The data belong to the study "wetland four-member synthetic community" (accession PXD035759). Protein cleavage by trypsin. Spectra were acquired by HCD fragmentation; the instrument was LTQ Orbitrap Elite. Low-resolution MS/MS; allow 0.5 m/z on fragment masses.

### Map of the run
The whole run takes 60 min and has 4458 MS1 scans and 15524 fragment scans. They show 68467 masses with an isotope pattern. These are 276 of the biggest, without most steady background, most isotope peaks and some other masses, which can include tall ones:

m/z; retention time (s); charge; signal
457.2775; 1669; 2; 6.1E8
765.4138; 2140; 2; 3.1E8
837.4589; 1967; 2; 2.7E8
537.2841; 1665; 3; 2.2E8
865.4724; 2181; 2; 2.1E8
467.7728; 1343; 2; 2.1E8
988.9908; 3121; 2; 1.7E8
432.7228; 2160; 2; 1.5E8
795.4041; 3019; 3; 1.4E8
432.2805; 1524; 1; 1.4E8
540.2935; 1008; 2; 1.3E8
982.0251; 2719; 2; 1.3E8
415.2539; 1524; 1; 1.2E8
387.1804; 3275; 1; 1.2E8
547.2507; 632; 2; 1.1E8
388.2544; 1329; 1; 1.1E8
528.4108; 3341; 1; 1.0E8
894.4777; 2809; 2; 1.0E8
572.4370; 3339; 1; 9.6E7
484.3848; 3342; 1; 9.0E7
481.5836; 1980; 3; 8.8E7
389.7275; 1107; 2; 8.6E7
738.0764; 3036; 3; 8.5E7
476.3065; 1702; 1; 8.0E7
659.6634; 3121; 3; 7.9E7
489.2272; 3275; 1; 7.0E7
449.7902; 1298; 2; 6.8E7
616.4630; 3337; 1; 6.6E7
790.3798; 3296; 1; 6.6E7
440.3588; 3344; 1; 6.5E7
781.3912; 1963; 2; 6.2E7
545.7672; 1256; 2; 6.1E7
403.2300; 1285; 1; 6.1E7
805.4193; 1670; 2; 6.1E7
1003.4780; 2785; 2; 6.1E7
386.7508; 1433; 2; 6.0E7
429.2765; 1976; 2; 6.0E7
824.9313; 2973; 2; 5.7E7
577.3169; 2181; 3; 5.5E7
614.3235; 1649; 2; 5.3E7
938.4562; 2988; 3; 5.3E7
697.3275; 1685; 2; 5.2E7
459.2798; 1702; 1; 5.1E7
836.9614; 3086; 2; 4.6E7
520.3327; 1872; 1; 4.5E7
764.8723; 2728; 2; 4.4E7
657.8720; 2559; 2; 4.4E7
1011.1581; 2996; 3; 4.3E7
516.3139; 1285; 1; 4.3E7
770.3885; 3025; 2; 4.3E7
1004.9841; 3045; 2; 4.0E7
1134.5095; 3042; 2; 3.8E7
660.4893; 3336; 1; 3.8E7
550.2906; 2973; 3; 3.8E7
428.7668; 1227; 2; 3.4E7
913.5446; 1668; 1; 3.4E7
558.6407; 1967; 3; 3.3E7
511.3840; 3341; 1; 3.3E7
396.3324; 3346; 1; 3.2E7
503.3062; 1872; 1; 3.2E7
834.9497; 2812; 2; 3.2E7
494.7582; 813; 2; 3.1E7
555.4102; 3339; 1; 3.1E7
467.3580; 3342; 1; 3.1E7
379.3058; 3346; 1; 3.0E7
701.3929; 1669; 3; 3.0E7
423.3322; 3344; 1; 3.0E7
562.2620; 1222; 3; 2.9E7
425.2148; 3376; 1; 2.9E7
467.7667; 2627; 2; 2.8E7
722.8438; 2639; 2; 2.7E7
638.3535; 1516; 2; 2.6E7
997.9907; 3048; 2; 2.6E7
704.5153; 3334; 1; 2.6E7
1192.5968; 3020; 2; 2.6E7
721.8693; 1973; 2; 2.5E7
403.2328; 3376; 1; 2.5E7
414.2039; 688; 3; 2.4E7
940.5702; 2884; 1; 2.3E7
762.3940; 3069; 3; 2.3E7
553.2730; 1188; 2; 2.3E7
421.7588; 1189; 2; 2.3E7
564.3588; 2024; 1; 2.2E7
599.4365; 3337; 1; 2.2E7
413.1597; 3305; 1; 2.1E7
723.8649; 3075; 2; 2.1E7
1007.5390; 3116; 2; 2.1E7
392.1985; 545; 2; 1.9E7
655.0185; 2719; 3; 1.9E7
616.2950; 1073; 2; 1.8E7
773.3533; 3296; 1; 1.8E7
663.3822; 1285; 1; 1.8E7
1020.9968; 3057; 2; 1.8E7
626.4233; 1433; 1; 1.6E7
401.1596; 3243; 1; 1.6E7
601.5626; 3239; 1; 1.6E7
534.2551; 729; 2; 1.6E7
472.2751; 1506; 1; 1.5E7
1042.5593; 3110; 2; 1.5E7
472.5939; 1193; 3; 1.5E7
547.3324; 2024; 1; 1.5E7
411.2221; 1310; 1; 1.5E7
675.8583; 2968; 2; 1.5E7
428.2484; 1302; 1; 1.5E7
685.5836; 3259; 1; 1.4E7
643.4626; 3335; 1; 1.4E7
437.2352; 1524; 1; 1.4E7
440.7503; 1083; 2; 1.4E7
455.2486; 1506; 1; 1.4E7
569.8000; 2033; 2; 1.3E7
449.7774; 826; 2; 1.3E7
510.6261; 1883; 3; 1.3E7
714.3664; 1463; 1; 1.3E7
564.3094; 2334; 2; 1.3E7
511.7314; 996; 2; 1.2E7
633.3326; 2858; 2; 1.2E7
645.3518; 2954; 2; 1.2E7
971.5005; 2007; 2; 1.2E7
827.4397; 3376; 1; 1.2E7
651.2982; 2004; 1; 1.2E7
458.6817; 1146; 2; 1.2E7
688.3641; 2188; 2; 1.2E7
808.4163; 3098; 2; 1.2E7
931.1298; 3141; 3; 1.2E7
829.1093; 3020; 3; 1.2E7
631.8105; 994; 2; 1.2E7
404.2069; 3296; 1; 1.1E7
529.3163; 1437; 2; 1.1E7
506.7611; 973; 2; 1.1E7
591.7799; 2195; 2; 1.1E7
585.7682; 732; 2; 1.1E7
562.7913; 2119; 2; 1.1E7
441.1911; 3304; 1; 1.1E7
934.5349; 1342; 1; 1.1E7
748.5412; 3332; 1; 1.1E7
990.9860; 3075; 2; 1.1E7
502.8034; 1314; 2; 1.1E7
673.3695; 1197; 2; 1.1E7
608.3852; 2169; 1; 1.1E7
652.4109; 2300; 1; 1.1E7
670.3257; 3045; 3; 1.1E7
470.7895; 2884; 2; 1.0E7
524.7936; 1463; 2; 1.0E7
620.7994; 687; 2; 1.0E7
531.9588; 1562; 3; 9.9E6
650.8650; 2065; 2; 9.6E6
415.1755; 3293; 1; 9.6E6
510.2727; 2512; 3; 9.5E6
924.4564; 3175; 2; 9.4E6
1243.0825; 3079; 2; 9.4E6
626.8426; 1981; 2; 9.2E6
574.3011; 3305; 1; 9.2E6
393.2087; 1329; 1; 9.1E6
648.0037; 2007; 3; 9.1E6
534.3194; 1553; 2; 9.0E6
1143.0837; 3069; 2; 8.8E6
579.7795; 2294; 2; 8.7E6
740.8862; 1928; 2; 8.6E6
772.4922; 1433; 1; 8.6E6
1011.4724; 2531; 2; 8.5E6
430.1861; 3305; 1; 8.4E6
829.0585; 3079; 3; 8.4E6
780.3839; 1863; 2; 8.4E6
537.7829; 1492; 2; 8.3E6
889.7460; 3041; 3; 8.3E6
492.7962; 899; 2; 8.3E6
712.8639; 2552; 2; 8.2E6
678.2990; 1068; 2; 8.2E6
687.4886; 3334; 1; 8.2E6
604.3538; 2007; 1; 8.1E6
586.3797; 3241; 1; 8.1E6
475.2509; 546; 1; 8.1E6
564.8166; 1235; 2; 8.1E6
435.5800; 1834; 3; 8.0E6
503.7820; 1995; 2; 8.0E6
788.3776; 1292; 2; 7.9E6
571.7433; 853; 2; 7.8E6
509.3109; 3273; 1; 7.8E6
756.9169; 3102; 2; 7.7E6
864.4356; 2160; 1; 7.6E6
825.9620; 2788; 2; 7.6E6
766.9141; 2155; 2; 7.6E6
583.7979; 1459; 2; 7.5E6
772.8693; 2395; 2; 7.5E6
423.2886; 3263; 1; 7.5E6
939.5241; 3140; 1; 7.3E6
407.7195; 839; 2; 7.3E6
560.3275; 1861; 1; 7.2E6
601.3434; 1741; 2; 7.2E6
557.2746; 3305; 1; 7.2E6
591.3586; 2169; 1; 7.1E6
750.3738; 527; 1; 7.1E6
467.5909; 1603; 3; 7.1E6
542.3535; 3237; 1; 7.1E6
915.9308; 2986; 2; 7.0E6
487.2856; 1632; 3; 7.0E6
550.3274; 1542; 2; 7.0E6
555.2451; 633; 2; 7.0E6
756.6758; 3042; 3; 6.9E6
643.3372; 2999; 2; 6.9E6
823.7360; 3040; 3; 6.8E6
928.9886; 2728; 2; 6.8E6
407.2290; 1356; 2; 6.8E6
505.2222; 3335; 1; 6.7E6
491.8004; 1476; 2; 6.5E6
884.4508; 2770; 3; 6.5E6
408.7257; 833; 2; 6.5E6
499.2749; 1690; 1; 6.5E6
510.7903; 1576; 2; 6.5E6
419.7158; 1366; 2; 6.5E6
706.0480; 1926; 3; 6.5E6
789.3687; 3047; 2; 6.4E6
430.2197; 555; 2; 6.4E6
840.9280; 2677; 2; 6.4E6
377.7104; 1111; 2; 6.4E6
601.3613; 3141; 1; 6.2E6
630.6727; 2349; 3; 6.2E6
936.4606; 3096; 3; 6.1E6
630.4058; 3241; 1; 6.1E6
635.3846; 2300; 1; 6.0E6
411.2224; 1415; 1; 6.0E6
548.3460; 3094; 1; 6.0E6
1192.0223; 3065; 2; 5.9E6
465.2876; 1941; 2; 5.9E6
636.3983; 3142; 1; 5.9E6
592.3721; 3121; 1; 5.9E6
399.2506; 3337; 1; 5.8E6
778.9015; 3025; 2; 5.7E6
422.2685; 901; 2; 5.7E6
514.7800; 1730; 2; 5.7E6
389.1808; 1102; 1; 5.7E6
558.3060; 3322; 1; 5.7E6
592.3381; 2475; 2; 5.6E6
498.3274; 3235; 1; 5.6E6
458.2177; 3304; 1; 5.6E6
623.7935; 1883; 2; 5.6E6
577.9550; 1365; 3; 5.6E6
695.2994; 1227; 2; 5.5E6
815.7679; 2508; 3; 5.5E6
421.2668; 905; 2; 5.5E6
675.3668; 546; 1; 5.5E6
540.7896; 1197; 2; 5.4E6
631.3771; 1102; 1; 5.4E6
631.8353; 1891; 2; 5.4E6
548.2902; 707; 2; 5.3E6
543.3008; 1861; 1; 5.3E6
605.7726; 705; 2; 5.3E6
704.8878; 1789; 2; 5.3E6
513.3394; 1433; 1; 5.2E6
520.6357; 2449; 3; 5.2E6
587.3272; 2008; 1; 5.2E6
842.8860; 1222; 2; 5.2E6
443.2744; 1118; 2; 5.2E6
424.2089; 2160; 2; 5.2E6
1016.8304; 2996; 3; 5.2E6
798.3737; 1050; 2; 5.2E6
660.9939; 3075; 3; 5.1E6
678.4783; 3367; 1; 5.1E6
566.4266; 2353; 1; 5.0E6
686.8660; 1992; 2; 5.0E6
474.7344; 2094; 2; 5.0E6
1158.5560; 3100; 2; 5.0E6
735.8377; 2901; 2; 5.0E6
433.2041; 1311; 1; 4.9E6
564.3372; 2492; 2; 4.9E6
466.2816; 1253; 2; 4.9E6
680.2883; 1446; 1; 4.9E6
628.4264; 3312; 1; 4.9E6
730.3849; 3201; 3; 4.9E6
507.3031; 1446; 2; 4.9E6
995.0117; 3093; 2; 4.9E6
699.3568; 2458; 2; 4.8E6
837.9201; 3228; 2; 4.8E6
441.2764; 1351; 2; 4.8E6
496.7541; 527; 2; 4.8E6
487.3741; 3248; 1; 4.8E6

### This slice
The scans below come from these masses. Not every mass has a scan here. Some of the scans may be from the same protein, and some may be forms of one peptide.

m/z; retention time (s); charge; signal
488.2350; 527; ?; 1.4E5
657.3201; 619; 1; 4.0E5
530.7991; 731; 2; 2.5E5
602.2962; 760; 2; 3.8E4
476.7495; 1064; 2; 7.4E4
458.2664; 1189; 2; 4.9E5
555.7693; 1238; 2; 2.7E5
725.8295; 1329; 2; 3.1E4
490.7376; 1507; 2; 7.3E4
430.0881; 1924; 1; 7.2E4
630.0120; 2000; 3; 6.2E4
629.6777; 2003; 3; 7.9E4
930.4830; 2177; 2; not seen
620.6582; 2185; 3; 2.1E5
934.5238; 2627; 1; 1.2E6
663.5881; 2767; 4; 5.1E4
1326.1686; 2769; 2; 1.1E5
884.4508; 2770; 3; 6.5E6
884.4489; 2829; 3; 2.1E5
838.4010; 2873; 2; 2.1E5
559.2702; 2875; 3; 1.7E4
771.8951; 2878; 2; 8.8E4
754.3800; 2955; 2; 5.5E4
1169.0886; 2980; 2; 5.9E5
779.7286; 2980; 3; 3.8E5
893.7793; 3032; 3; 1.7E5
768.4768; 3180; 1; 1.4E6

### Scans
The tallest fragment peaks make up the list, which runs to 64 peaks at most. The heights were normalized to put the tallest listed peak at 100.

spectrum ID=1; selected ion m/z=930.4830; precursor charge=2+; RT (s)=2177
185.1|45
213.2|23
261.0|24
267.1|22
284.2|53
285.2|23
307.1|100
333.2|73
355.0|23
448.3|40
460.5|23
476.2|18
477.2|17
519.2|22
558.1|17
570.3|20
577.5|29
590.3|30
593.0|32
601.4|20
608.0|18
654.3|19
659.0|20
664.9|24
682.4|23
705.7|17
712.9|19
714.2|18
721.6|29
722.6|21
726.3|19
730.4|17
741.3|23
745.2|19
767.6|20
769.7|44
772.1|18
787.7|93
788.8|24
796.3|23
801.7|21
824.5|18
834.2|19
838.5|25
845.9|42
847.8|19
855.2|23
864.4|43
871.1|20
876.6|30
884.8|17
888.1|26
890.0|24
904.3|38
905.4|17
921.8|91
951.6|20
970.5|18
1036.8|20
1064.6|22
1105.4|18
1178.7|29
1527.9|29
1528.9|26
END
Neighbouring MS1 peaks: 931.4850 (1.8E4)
Peptide call: PNRTANIALLNYADGEK [99%]
From: Large ribosomal subunit protein uL2 (rplB, B8I7Y2)
Fragment annotation:
ion	m/z
y3	333.2
y4	448.3
y5	519.2
y6	682.4
y7	796.3
b6	654.3
b8	838.5
b9	951.6
b10	1064.6
b11	1178.7
b14	1527.9
parent-H2O(2+)	921.8
b14 13C	1528.9

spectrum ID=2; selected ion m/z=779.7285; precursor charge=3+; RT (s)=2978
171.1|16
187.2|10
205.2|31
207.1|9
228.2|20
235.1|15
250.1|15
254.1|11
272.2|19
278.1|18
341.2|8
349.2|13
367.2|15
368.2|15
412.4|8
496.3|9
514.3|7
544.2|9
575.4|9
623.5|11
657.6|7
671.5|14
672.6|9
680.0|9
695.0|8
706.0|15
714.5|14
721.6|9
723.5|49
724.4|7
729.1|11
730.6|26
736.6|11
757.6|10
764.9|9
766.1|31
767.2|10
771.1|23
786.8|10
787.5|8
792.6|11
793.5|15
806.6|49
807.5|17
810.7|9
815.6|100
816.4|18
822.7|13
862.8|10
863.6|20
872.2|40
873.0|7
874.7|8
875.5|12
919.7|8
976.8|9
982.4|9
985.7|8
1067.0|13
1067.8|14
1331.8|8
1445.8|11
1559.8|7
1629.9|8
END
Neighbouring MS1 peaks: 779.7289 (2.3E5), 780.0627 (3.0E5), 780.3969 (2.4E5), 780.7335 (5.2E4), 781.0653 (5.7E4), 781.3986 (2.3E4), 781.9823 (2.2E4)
Peptide call: VATIEYDPNRTANIALLNYAD [99%]
From: Large ribosomal subunit protein uL2 (rplB, B8I7Y2)
Fragment annotation:
ion	m/z
y2	205.2
y3	368.2
b2	171.1
b3	272.2
b5	514.3
b7	792.6
b12	1331.8
b13	1445.8
b13(2+)	723.5
b15	1629.9
b15(2+)	815.6
b16(2+)	872.2
b18(2+)	985.7
b19(2+)	1067.0
y8-NH3	875.5
b3-H2O	254.1
b4-H2O	367.2
b5-H2O	496.3
b12-H2O(2+)	657.6
b13-H2O(2+)	714.5
b14-H2O(2+)	771.1
b15-H2O(2+)	806.6
b17-H2O(2+)	919.7
b18-H2O(2+) or y17(2+)	976.8

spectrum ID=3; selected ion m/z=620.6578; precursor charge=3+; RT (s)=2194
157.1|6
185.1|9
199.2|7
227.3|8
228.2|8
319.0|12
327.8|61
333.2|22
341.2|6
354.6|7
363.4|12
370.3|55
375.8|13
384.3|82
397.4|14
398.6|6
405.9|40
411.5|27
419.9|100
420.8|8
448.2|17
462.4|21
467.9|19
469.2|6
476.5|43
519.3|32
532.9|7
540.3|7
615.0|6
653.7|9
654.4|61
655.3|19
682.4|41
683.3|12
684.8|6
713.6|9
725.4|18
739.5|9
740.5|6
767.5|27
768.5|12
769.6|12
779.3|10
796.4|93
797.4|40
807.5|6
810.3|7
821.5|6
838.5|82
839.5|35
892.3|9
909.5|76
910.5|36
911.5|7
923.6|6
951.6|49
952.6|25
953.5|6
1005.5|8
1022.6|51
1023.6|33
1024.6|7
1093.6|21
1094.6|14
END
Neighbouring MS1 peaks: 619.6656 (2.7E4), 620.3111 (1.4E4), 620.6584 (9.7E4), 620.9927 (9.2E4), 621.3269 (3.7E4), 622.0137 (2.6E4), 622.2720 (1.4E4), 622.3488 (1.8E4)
Same neutral mass as scan 1, at another charge and at about the same time. Shared peaks include scan 1's b6, b8, b9, y3, y4, y5, y6 and y7.
Peptide call: PNRTANIALLNYADGEK [99%]
From: Large ribosomal subunit protein uL2 (rplB, B8I7Y2)
Fragment annotation:
ion	m/z
y3	333.2
y4	448.2
y5	519.3
y6	682.4
y7	796.4
y8	909.5
y9	1022.6
y10	1093.6
b5	540.3
b6	654.4
b6(2+)	327.8
b7	767.5
b7(2+)	384.3
b8	838.5
b8(2+)	419.9
b9	951.6
b9(2+)	476.5
b10(2+)	532.9
y7-NH3	779.3
b8-NH3	821.5
a7	739.5
parent-H2O(3+)	615.0
b6 13C	655.3
y6 13C	683.3
b7 13C	768.5
y7 13C	797.4
b8 13C	839.5
y8 13C	910.5
b9 13C	952.6
y9 13C	1023.6
y10 13C	1094.6

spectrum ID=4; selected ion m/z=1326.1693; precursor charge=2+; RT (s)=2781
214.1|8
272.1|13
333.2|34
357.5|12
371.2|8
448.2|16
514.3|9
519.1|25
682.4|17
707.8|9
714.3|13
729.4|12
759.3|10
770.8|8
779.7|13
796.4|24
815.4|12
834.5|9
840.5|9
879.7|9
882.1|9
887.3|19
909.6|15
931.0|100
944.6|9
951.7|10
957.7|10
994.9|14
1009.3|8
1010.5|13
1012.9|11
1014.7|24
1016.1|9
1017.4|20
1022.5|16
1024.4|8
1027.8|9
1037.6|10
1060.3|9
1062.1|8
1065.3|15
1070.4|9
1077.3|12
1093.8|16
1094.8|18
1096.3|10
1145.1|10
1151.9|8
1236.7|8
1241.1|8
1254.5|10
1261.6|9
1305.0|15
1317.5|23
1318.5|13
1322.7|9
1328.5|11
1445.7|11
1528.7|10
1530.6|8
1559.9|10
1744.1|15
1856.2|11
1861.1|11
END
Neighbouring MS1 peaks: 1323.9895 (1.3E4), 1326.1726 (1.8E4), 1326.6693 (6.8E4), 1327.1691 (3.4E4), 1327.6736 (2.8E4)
Compared with scan 2, this peptide measures about 314.16 Da heavier. Recurring here: scan 2's b3, b5, b13 and b15(2+). Moved by the same mass: that scan's y2 to 519.1 (y5 here), y3 to 682.4 (y6 here).
Peptide call: VATIEYDPNRTANIALLNYADGEK [99%]
From: Large ribosomal subunit protein uL2 (rplB, B8I7Y2)
Fragment annotation:
ion	m/z
y3	333.2
y4	448.2
y5	519.1
y6	682.4
y7	796.4
y9	1022.5
y16(2+)	882.1
y22(2+)	1241.1
b3	272.1
b5	514.3
b13	1445.7
b15(2+)	815.4

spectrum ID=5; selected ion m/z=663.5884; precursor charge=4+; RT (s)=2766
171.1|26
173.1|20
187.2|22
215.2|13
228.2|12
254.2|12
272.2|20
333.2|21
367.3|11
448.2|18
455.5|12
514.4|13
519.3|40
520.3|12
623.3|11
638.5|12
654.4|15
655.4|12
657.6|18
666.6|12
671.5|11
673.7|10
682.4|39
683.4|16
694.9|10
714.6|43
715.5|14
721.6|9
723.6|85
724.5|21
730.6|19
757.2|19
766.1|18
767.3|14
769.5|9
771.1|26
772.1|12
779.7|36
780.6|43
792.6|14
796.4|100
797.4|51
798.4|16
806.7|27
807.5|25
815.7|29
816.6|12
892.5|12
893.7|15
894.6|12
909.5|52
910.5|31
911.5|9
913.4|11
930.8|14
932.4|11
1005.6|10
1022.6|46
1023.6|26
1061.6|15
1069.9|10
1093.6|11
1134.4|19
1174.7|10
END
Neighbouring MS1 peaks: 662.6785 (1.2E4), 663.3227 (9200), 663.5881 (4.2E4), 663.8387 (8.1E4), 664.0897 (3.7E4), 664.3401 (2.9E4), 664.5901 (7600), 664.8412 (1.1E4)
The same neutral mass as scan 4, in a different charge state and at about the same time. Recurring here: that scan's b5, b15(2+), y3, y4, y5, y6, y7 and y9.
Peptide call: VATIEYDPNRTANIALLNYADGEK [99%]
From: Large ribosomal subunit protein uL2 (rplB, B8I7Y2)
Fragment annotation:
ion	m/z
y3	333.2
y4	448.2
y5	519.3
y6	682.4
y7	796.4
y8	909.5
y8(2+)	455.5
y9	1022.6
y10	1093.6
y17(2+)	930.8
y19(2+)	1069.9
y20(2+)	1134.4
b2	171.1
b3	272.2
b5	514.4
b7	792.6
b12(2+)	666.6
b13(2+)	723.6
b14(2+)	779.7
b15(2+)	815.7
y8-NH3	892.5
y9-NH3	1005.6
b3-H2O	254.2
b4-H2O	367.3
b13-H2O(2+)	714.6
b14-H2O(2+)	771.1
b15-H2O(2+)	806.7
y5 13C	520.3
y6 13C	683.4
y7 13C	797.4
y8 13C	910.5
y9 13C	1023.6

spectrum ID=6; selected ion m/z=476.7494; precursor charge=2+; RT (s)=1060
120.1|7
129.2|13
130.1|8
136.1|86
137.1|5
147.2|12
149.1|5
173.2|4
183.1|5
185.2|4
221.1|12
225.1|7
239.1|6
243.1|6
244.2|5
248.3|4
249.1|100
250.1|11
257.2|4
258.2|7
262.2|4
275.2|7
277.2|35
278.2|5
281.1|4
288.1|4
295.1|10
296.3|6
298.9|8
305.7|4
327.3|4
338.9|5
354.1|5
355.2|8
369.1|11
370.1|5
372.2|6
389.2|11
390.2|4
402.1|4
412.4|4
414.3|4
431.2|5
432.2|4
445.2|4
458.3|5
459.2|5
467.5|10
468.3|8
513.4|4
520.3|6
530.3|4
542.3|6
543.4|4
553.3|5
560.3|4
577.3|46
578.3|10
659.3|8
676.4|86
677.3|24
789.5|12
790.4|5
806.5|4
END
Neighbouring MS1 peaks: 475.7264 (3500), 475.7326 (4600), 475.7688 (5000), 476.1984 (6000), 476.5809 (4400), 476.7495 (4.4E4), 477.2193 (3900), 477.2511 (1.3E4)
Peptide call: YLVGMNQK [99%]
From: N(4)-bis(aminopropyl)spermidine synthase C-terminal domain-containing protein (Ccel_1087, B8HZU6)
Fragment annotation:
ion	m/z
y1	147.2
y2	275.2
y3	389.2
y4	520.3
y5	577.3
y6	676.4
y7	789.5
b2	277.2
b7	806.5
y1-H2O	129.2
y2-H2O	257.2
y2-NH3	258.2
y3-NH3	372.2
y5-NH3	560.3
y6-NH3	659.3
a2	249.1
parent-H2O(2+)	467.5
y3 13C	390.2
y5 13C	578.3
y6 13C	677.3
y7 13C	790.4

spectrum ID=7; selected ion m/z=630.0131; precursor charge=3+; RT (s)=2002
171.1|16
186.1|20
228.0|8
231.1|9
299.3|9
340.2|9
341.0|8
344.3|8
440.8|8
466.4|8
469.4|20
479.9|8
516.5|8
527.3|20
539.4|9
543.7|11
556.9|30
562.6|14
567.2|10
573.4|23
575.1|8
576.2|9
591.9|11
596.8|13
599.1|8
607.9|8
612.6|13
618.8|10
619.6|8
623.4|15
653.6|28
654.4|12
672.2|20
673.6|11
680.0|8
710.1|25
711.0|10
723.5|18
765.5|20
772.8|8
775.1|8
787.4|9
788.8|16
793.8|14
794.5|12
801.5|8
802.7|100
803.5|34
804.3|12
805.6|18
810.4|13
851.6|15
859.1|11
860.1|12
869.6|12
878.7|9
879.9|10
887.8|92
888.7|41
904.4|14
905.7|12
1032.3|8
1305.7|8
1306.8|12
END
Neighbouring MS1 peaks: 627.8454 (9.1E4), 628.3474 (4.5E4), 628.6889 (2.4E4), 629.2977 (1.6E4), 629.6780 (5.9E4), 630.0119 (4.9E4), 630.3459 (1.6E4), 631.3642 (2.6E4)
Peptide call: IGIGQINSSDTEGLNKIK as its M+1 isotope [99%]
From: inorganic diphosphatase (Ccel_0248, B8I555)
Fragment annotation:
ion	m/z
y7	801.5
y11(2+)	596.8
y12	1305.7
y12(2+)	653.6
y13(2+)	710.1
y14(3+)	516.5
y15(2+)	802.7
y16(2+)	859.1
y17(2+)	887.8
b2	171.1
b5	469.4
b16-H2O(2+)	805.6
b11(2+) or y10-H2O(2+)	543.7

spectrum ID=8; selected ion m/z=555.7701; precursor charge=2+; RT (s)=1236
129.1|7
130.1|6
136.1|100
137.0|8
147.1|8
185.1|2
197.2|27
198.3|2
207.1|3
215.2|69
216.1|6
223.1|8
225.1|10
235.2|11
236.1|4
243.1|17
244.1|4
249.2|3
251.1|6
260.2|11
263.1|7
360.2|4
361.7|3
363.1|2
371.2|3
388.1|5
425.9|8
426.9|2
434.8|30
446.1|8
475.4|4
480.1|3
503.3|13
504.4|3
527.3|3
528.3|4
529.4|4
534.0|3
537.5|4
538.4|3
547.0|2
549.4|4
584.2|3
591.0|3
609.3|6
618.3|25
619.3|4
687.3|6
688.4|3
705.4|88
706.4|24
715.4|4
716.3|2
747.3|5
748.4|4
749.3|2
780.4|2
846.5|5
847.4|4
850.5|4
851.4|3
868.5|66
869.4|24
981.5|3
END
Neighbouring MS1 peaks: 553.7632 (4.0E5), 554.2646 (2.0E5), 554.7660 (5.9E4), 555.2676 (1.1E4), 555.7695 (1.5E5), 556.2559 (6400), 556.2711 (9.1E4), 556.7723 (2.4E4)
Peptide call: ELYSDNELK [99%]
From: S-methyl-5-thioribose kinase (Ccel_1288, B8I0R9)
Fragment annotation:
ion	m/z
y1	147.1
y2	260.2
y4	503.3
y5	618.3
y6	705.4
y7	868.5
y7(2+)	434.8
y8	981.5
b2	243.1
y1-H2O	129.1
y3-H2O	371.2
y6-H2O	687.3
b2-H2O	225.1
b3-H2O	388.1
a2	215.2
Imm-Y	136.1
y4 13C	504.4
y5 13C	619.3
y6 13C	706.4
y7 13C	869.4

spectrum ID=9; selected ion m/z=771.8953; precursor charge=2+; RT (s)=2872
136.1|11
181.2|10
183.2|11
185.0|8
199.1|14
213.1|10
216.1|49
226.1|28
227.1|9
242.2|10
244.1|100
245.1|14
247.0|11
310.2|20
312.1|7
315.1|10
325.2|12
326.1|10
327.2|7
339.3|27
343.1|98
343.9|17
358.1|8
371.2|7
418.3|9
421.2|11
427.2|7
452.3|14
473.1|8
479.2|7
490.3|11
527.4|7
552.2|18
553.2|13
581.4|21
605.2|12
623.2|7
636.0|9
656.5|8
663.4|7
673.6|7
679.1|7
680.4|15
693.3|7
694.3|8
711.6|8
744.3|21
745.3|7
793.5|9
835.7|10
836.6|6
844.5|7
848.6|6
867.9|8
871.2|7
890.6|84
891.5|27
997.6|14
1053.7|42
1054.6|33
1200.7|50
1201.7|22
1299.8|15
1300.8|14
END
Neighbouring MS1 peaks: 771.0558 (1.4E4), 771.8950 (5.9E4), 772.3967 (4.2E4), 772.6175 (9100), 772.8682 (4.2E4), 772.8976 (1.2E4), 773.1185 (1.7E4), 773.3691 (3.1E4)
Peptide call: NEVFYPLQLEYK [99%]
From: Transcriptional regulator, AraC family (Ccel_1051, B8I9F1)
Fragment annotation:
ion	m/z
y2	310.2
y4	552.2
y5	680.4
y6	793.5
y7	890.6
y8	1053.7
y8(2+)	527.4
y9	1200.7
y10	1299.8
b2	244.1
b3	343.1
b4	490.3
y3-H2O	421.2
y5-NH3	663.4
b2-H2O	226.1
b3-H2O	325.2
b4-NH3	473.1
a2	216.1
a3	315.1
Imm-Y	136.1
y7 13C	891.5
y8 13C	1054.6
y9 13C	1201.7
y10 13C	1300.8

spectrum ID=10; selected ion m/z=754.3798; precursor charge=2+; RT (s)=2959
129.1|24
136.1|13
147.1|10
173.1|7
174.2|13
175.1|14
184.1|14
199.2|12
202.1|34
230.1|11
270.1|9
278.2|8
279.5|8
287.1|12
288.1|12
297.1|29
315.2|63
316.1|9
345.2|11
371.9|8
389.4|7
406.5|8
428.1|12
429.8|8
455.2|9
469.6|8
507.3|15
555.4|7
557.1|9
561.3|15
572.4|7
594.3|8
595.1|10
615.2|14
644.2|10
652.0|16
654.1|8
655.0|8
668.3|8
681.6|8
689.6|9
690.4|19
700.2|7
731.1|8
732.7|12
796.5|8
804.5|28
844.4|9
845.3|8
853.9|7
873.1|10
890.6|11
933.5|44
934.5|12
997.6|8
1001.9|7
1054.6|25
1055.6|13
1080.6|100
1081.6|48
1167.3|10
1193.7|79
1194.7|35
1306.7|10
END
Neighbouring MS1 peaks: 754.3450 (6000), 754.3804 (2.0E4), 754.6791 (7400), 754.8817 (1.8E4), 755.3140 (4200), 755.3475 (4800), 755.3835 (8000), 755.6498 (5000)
Peptide call: NSILFENEWSIR [99%]
From: Peptide chain release factor 3 (prfC, B8I1W2)
Fragment annotation:
ion	m/z
y1	175.1
y4	561.3
y5	690.4
y6	804.5
y7	933.5
y8	1080.6
y9	1193.7
y10	1306.7
y10(2+)	654.1
b2	202.1
b3	315.2
y2-H2O	270.1
b2-H2O	184.1
b3-H2O	297.1
a2	174.2
a3	287.1
y7 13C	934.5
y8 13C	1081.6
y9 13C	1194.7

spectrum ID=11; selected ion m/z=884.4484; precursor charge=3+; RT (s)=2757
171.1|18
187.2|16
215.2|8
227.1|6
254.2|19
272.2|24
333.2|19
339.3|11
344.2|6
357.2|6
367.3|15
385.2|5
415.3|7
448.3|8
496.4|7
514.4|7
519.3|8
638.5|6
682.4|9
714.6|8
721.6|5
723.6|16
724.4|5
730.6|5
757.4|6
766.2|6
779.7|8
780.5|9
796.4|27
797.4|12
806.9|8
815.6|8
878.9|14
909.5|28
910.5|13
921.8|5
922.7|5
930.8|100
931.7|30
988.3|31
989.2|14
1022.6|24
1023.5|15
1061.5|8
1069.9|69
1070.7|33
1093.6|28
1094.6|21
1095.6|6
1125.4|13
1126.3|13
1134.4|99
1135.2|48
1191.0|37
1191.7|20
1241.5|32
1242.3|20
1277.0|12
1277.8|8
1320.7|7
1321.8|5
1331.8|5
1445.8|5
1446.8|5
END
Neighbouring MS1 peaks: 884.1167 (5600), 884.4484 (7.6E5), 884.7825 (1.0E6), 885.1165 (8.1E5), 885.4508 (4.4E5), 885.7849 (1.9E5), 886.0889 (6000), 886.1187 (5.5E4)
Same neutral mass as scan 4, in a different charge state and at about the same time. Recurring here: that scan's b15(2+), y3, y4, y5, y6, y7, y9 and y22(2+).
Peptide call: VATIEYDPNRTANIALLNYADGEK [99%]
From: Large ribosomal subunit protein uL2 (rplB, B8I7Y2)
Fragment annotation:
ion	m/z
y3	333.2
y4	448.3
y5	519.3
y6	682.4
y7	796.4
y8	909.5
y9	1022.6
y10	1093.6
y12	1320.7
y17(2+)	930.8
y18(2+)	988.3
y19(2+)	1069.9
y20(2+)	1134.4
y21(2+)	1191.0
y22(2+)	1241.5
y23(2+)	1277.0
b2	171.1
b3	272.2
b4	385.2
b5	514.4
b6(2+)	339.3
b12	1331.8
b13	1445.8
b13(2+)	723.6
b15(2+)	815.6
b3-H2O	254.2
b4-H2O	367.3
b5-H2O	496.4
b13-H2O(2+)	714.6
a4	357.2
y7 13C	797.4
y8 13C	910.5
y9 13C	1023.5
y10 13C	1094.6
y12 13C	1321.8

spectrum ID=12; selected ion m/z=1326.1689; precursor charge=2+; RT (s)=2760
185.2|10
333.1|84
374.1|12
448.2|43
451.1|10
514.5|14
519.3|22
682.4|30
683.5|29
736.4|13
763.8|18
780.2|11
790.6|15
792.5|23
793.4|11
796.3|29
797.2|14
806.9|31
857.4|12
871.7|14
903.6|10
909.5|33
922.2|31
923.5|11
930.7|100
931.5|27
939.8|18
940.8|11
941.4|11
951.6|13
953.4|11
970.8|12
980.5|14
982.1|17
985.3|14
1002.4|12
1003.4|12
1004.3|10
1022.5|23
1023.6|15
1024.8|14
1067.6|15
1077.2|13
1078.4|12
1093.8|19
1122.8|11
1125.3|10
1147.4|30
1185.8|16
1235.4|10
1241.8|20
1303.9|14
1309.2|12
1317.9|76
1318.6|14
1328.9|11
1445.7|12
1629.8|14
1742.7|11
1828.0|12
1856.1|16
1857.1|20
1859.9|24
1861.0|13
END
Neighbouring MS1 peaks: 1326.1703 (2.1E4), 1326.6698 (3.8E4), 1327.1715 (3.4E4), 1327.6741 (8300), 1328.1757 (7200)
Same neutral mass as scan 11, at another charge and at about the same time. The peaks in common include that scan's y3, y4, y5, y6, y7, y8, y9 and y17(2+).
Peptide call: VATIEYDPNRTANIALLNYADGEK [99%]
From: Large ribosomal subunit protein uL2 (rplB, B8I7Y2)
Fragment annotation:
ion	m/z
y3	333.1
y4	448.2
y5	519.3
y6	682.4
y7	796.3
y8	909.5
y9	1022.5
y17	1859.9
y17(2+)	930.7
b7	792.5
b13	1445.7
b15	1629.8
b17	1856.1
b7 13C	793.4
y7 13C	797.2
y9 13C	1023.6
b17 13C	1857.1
y17 13C	1861.0

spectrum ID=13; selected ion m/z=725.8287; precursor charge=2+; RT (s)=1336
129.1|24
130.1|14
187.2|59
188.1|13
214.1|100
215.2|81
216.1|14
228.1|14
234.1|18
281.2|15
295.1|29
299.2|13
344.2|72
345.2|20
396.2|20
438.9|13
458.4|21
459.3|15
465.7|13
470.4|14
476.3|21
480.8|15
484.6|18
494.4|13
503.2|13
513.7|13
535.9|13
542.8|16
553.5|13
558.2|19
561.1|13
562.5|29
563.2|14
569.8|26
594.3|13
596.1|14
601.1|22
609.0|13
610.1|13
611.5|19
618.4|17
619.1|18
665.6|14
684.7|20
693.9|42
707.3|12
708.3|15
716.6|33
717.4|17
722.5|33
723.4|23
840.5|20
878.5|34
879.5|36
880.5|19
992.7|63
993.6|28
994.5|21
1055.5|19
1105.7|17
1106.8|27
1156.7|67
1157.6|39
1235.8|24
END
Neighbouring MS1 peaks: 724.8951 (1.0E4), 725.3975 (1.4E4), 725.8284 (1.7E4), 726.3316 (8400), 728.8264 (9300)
Peptide call: FM[+15.9949]TSQDYSQLSK [99%]
From: Large ribosomal subunit protein uL2 (rplB, B8I7Y2)
Fragment annotation:
ion	m/z
y2	234.1
y5	562.5
y7	840.5
y9	1055.5
y10	1156.7
b2	295.1
b3	396.2
b5	611.5
y1-H2O	129.1
y4-NH3	458.4
b5-NH3	594.3
b6-H2O	708.3
parent-H2O(2+)	716.6
y10 13C	1157.6

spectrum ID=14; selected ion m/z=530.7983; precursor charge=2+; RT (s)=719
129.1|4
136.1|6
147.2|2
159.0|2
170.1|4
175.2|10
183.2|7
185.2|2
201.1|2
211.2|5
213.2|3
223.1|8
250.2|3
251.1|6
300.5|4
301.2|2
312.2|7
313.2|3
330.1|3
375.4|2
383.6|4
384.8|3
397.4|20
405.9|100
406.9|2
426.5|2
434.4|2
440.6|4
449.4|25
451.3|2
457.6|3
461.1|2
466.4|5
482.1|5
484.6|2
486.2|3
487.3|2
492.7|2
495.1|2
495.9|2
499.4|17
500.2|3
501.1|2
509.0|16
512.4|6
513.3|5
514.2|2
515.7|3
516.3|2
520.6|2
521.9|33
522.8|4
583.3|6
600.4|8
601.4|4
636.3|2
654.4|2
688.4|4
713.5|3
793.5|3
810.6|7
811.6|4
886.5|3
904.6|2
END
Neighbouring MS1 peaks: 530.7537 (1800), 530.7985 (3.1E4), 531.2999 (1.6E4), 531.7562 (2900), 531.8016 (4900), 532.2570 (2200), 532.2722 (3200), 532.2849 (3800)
Peptide call: YSPITPARR [95%]
From: Large ribosomal subunit protein uL2 (rplB, B8I7Y2)
Fragment annotation:
ion	m/z
y1	175.2
y4	499.4
y5	600.4
y6	713.5
y7	810.6
y7(2+)	405.9
y8(2+)	449.4
b2	251.1
b8	886.5
y5-NH3	583.3
y7-NH3	793.5
b3-H2O	330.1
a2	223.1
parent-H2O(2+)	521.9
y4 13C	500.2
y5 13C	601.4
y7 13C	811.6

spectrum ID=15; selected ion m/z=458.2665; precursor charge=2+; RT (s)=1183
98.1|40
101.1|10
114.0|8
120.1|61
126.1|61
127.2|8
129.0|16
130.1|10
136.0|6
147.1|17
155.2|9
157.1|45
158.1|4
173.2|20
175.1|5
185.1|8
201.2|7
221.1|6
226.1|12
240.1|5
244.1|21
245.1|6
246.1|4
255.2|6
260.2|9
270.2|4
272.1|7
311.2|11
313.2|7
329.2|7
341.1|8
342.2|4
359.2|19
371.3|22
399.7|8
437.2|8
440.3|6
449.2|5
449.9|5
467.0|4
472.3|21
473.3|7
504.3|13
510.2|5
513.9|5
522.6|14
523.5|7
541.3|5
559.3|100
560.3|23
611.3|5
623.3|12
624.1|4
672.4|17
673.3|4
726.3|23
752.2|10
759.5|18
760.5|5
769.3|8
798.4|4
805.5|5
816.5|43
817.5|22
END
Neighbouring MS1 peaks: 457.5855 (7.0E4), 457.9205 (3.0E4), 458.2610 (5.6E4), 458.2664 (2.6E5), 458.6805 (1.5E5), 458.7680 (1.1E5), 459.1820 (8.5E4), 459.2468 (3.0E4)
Peptide call: VGSISLSPR [99%]
From: Glutamine-dependent NAD(+) synthetase (nadE, B8I0I2)
Fragment annotation:
ion	m/z
y1	175.1
y2	272.1
y3	359.2
y4	472.3
y5	559.3
y6	672.4
y7	759.5
y8	816.5
b2	157.1
b3	244.1
y2-NH3	255.2
y3-H2O	341.1
y5-H2O	541.3
b3-H2O	226.1
a2	129.0
a4	329.2
y4 13C	473.3
y5 13C	560.3
y6 13C	673.3
y7 13C	760.5
y8 13C	817.5

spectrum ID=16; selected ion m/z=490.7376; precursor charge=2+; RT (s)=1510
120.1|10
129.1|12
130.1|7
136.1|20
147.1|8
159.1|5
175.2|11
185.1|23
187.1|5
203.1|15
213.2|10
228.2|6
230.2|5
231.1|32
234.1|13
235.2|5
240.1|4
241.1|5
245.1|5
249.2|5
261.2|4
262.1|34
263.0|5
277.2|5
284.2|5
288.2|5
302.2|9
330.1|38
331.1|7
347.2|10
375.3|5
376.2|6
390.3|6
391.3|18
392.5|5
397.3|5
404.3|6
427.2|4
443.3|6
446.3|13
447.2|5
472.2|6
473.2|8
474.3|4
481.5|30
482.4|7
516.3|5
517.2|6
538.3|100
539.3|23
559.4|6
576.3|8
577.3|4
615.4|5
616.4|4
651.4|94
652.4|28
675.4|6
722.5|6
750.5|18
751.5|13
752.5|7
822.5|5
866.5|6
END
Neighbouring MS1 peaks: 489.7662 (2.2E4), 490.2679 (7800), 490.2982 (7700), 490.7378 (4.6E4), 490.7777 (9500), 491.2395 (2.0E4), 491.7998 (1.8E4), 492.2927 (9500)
Peptide call: DDVIFESR [99%]
From: HesB/YadR/YfhF-family protein (MCON_3422, F4BVP5, Methanothrix soehngenii)
Fragment annotation:
ion	m/z
y1	175.2
y2	262.1
y3	391.3
y4	538.3
y5	651.4
y6	750.5
b2	231.1
b3	330.1
b4	443.3
b2-H2O	213.2
a2	203.1
a3	302.2
Imm-F	120.1
y4 13C	539.3
y5 13C	652.4

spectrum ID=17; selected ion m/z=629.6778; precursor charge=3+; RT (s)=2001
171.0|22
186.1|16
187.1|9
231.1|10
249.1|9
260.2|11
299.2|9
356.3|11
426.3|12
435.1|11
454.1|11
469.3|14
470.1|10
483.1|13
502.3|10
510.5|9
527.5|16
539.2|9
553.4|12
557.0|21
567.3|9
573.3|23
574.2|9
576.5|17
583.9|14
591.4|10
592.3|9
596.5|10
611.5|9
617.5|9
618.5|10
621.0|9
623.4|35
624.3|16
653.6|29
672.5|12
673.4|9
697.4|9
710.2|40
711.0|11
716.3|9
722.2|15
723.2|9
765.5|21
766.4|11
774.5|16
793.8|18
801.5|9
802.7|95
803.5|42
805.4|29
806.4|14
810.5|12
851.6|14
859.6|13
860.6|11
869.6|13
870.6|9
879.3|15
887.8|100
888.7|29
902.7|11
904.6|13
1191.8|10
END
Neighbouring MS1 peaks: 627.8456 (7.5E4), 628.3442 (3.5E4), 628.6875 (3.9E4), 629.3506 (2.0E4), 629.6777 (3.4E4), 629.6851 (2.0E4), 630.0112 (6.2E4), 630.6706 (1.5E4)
Peptide call: IGIGQINSSDTEGLNKIK [99%]
From: inorganic diphosphatase (Ccel_0248, B8I555)
Fragment annotation:
ion	m/z
y2	260.2
y4	502.3
y6	672.5
y7	801.5
y8	902.7
y11	1191.8
y11(2+)	596.5
y12(2+)	653.6
y13(2+)	710.2
y15(2+)	802.7
y16(3+)	573.3
y17(2+)	887.8
b2	171.0
b5	469.3

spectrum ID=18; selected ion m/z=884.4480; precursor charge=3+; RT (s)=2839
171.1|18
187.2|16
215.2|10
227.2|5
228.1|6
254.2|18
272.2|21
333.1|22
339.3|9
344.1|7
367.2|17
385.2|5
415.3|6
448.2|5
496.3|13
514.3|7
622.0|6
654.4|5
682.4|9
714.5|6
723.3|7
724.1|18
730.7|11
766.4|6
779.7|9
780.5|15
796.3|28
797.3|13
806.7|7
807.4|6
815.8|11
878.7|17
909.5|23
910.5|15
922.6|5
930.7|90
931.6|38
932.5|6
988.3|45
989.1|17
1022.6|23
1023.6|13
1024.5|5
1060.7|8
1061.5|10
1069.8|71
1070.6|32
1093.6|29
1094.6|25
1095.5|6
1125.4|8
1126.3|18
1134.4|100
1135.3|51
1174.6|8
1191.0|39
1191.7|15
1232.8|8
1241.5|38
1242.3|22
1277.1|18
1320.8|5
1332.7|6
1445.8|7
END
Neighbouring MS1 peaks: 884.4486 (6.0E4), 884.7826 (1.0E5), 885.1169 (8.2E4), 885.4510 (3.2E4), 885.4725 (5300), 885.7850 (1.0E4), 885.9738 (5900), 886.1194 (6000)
The same neutral mass as scan 12, in a different charge state. The peaks in common include scan 12's b13, y3, y4, y6, y7, y8, y9 and y17(2+).
Peptide call: VATIEYDPNRTANIALLNYADGEK [99%]
From: Large ribosomal subunit protein uL2 (rplB, B8I7Y2)
Fragment annotation:
ion	m/z
y3	333.1
y4	448.2
y6	682.4
y7	796.3
y8	909.5
y9	1022.6
y10	1093.6
y12	1320.8
y17(2+)	930.7
y18(2+)	988.3
y19(2+)	1069.8
y20(2+)	1134.4
y21(2+)	1191.0
y22(2+)	1241.5
b2	171.1
b3	272.2
b4	385.2
b5	514.3
b6(2+)	339.3
b13	1445.8
b13(2+)	723.3
y19-H2O(2+)	1060.7
b3-H2O	254.2
b4-H2O	367.2
b5-H2O	496.3
b13-H2O(2+)	714.5
b15(2+) or y15-H2O(2+)	815.8
parent-H2O(3+)	878.7
y7 13C	797.3
y8 13C	910.5
y9 13C	1023.6
y10 13C	1094.6

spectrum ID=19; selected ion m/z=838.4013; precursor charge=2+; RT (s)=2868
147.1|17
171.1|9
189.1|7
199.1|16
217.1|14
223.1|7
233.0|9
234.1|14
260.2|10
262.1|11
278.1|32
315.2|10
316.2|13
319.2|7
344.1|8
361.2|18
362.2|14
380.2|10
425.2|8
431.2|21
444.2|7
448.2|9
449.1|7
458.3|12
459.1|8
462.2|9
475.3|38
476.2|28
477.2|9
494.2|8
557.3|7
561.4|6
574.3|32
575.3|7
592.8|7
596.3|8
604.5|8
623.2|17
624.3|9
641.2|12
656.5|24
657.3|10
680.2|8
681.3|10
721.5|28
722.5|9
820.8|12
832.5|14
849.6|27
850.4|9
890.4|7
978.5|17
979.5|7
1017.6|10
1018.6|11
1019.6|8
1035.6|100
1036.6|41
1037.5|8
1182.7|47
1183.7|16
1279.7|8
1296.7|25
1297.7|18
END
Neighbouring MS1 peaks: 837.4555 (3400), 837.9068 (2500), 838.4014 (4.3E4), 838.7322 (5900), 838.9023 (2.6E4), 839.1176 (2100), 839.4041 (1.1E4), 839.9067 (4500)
Peptide call: ESYNFGEQFVNTLK [99%]
From: S-methyl-5-thioribose kinase (Ccel_1288, B8I0R9)
Fragment annotation:
ion	m/z
y1	147.1
y2	260.2
y3	361.2
y4	475.3
y5	574.3
y6	721.5
y7	849.6
y7(2+)	425.2
y8	978.5
y9	1035.6
y10	1182.7
y11	1296.7
b2	217.1
b3	380.2
b4	494.2
b5	641.2
y3-NH3	344.1
y4-NH3	458.3
y5-NH3	557.3
y9-NH3	1018.6
y11-NH3	1279.7
b2-H2O	199.1
b5-H2O	623.2
b6-NH3	681.3
a2	189.1
y5 13C	575.3
y6 13C	722.5
y7 13C	850.4
y8 13C	979.5
y9-NH3 13C	1019.6
y9 13C	1036.6
y10 13C	1183.7
y11 13C	1297.7

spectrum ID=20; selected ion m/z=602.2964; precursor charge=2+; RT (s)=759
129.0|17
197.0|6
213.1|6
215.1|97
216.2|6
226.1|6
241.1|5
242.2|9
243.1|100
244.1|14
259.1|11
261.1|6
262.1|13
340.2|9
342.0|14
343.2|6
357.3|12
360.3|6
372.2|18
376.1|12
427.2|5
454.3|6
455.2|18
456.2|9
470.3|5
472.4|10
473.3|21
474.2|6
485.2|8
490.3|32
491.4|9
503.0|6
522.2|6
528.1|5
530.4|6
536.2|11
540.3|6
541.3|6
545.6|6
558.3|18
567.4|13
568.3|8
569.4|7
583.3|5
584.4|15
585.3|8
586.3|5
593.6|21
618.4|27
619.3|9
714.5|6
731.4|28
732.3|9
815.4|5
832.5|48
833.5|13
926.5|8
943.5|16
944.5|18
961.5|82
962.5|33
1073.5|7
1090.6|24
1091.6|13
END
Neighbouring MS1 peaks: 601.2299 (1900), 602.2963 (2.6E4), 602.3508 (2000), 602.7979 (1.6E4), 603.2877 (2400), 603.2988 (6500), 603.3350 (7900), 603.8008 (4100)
Peptide call: LEETLQNNKD [99%]
From: Aminotransferase class-III (Ccel_3259, B8I0Z2)
Fragment annotation:
ion	m/z
y2	262.1
y3	376.1
y4	490.3
y5	618.4
y6	731.4
y7	832.5
y8	961.5
y9	1090.6
b2	243.1
b3	372.2
b4	473.3
b5	586.3
b6	714.5
y7-NH3	815.4
y8-H2O	943.5
y8-NH3	944.5
y9-NH3	1073.5
b2-NH3	226.1
b4-H2O	455.2
a2	215.1
a5	558.3
parent-H2O(2+)	593.6
b4 13C	474.2
y4 13C	491.4
y5 13C	619.3
y6 13C	732.3
y7 13C	833.5
y8 13C	962.5
y9 13C	1091.6

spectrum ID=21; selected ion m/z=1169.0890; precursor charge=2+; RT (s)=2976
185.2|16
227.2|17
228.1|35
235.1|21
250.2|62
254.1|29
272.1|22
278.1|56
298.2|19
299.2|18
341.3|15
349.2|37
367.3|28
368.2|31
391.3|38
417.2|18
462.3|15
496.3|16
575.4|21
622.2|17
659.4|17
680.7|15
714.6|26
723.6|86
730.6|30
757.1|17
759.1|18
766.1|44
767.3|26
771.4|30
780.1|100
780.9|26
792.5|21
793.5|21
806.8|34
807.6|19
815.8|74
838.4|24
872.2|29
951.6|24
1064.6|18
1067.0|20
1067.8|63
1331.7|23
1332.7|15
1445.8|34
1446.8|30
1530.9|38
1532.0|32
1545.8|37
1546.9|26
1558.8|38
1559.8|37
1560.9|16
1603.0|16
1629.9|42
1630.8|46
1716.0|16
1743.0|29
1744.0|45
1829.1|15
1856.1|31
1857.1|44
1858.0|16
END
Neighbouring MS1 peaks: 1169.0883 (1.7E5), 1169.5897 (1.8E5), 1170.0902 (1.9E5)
Same neutral mass as scan 2, at another charge and at about the same time. Recurring here: that scan's b3, b7, b12, b13, b13(2+), b15, b16(2+) and y3.
Peptide call: VATIEYDPNRTANIALLNYAD [99%]
From: Large ribosomal subunit protein uL2 (rplB, B8I7Y2)
Fragment annotation:
ion	m/z
y3	368.2
y14	1545.8
b3	272.1
b7	792.5
b12	1331.7
b13	1445.8
b13(2+)	723.6
b14	1558.8
b14(2+)	780.1
b15	1629.9
b16	1743.0
b16(2+)	872.2
b17	1856.1
b3-H2O	254.1
b4-H2O	367.3
b5-H2O	496.3
b6-H2O	659.4
b12 13C	1332.7
b13 13C	1446.8
y14 13C	1546.9
b14 13C	1559.8
b15 13C	1630.8
b17 13C	1857.1

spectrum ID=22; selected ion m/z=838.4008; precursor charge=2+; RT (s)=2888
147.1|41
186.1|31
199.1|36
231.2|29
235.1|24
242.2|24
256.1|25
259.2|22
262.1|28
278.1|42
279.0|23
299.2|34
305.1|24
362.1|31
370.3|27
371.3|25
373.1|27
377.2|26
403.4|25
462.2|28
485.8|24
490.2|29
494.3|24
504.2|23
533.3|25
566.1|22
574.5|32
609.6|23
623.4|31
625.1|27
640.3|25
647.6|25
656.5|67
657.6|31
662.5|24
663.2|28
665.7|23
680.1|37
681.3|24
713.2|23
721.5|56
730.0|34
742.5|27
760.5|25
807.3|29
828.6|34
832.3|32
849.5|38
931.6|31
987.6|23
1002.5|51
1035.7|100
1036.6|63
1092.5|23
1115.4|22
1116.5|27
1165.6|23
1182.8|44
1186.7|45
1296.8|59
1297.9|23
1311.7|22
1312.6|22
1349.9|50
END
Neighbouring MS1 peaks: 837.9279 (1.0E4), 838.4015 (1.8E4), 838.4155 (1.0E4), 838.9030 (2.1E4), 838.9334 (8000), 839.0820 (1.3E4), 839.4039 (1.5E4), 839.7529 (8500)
The same precursor as scan 19 and at about the same time. Shared peaks include scan 19's b4, y1, y5, y6, y7, y9, y10 and y11.
Peptide call: ESYNFGEQFVNTLK [99%]
From: S-methyl-5-thioribose kinase (Ccel_1288, B8I0R9)
Fragment annotation:
ion	m/z
y1	147.1
y5	574.5
y6	721.5
y7	849.5
y9	1035.7
y10	1182.8
y11	1296.8
b4	494.3
y2-H2O	242.2
b5-H2O	623.4
y9 13C	1036.6
y11 13C	1297.9

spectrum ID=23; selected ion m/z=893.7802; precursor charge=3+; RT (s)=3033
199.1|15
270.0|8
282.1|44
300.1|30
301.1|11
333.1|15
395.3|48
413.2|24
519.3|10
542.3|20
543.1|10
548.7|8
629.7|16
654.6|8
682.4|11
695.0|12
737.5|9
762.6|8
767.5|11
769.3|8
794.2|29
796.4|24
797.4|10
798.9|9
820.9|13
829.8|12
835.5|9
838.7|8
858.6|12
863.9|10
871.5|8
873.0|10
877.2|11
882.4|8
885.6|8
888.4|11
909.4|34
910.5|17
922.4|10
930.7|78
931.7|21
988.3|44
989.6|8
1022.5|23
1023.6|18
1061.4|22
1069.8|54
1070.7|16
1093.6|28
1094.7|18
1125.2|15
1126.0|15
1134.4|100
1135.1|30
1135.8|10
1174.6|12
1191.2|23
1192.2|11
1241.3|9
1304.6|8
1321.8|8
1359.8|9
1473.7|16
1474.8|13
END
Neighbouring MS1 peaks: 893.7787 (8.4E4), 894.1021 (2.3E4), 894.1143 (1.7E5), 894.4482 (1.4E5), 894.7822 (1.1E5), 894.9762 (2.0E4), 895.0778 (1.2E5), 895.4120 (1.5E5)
Relative to scan 5, the neutral mass is about 27.99 Da heavier. Recurring here: scan 5's y6, y7, y8, y9, y10, y17(2+), y19(2+) and y20(2+). Moved by the same mass, divided by the ion's charge: scan 5's b2 to 199.1, b3 to 300.1, b5 to 542.3, b13(2+) to 737.5.
Peptide call: [+27.9949]-VATIEYDPNRTANIALLNYADGEK [80%]
From: Large ribosomal subunit protein uL2 (rplB, B8I7Y2), if the peptide is right
Fragment annotation:
ion	m/z
y3	333.1
y5	519.3
y6	682.4
y7	796.4
y8	909.4
y9	1022.5
y10	1093.6
y16(2+)	882.4
y17(2+)	930.7
y18(2+)	988.3
y19(2+)	1069.8
y20(2+)	1134.4
y22(2+)	1241.3
b2	199.1
b3	300.1
b4	413.2
b5	542.3
b12	1359.8
b13	1473.7
b13(2+)	737.5
y16-H2O(2+)	873.0
y20-H2O(2+)	1125.2
b3-H2O	282.1
b4-H2O	395.3
b16-H2O(2+)	877.2
b14(2+) or y21(3+)	794.2
b5 13C	543.1
y7 13C	797.4
y8 13C	910.5
y9 13C	1023.6
y10 13C	1094.7
b13 13C	1474.8

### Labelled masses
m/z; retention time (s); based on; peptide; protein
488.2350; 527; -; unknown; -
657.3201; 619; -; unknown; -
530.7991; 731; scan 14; YSPITPARR; rplB
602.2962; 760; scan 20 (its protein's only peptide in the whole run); LEETLQNNKD; Aminotransferase class-III (B8I0Z2) (rests on one peptide)
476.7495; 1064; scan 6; YLVGMNQK; N(4)-bis(aminopropyl)spermidine synthase C-terminal domain-containing protein (B8HZU6)
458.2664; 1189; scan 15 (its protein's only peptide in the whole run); VGSISLSPR; nadE (rests on one peptide)
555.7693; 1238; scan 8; ELYSDNELK; S-methyl-5-thioribose kinase (B8I0R9)
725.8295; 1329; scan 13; FM[+15.9949]TSQDYSQLSK; rplB
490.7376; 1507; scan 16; DDVIFESR; HesB/YadR/YfhF-family protein (F4BVP5)
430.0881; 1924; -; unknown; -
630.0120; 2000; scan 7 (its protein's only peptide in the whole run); IGIGQINSSDTEGLNKIK as its M+1 isotope; inorganic diphosphatase (B8I555) (rests on one peptide)
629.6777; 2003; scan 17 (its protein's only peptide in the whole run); IGIGQINSSDTEGLNKIK; inorganic diphosphatase (B8I555) (rests on one peptide)
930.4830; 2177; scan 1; PNRTANIALLNYADGEK; rplB
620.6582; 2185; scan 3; PNRTANIALLNYADGEK; rplB
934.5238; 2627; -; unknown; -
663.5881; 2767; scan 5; VATIEYDPNRTANIALLNYADGEK; rplB
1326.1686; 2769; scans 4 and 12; VATIEYDPNRTANIALLNYADGEK; rplB
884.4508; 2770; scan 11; VATIEYDPNRTANIALLNYADGEK; rplB
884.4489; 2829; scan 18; VATIEYDPNRTANIALLNYADGEK; rplB
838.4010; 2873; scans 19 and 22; ESYNFGEQFVNTLK; S-methyl-5-thioribose kinase (B8I0R9)
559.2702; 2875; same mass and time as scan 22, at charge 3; ESYNFGEQFVNTLK; S-methyl-5-thioribose kinase (B8I0R9)
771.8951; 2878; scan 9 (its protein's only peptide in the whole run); NEVFYPLQLEYK; Transcriptional regulator, AraC family (B8I9F1) (rests on one peptide)
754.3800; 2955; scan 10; NSILFENEWSIR; prfC
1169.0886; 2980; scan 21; VATIEYDPNRTANIALLNYAD; rplB
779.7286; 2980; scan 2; VATIEYDPNRTANIALLNYAD; rplB
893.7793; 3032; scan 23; [+27.9949]-VATIEYDPNRTANIALLNYADGEK (uncertain); rplB, if the peptide is right
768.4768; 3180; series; likely a PEG-type polymer or detergent, in a series with steps of C2H4O; -

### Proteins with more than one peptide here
- Scans 1, 2, 3, 4, 5, 11, 12, 13, 14, 18 and 21: 5 peptides of Large ribosomal subunit protein uL2 (rplB, B8I7Y2). These scans cover residues 6-26 and 78-101 of its 277 residues. Scan 23 may belong here too.
- Scans 8, 19 and 22: 2 peptides of S-methyl-5-thioribose kinase (Ccel_1288, B8I0R9). These scans cover residues 204-212 and 388-401 of its 409 residues.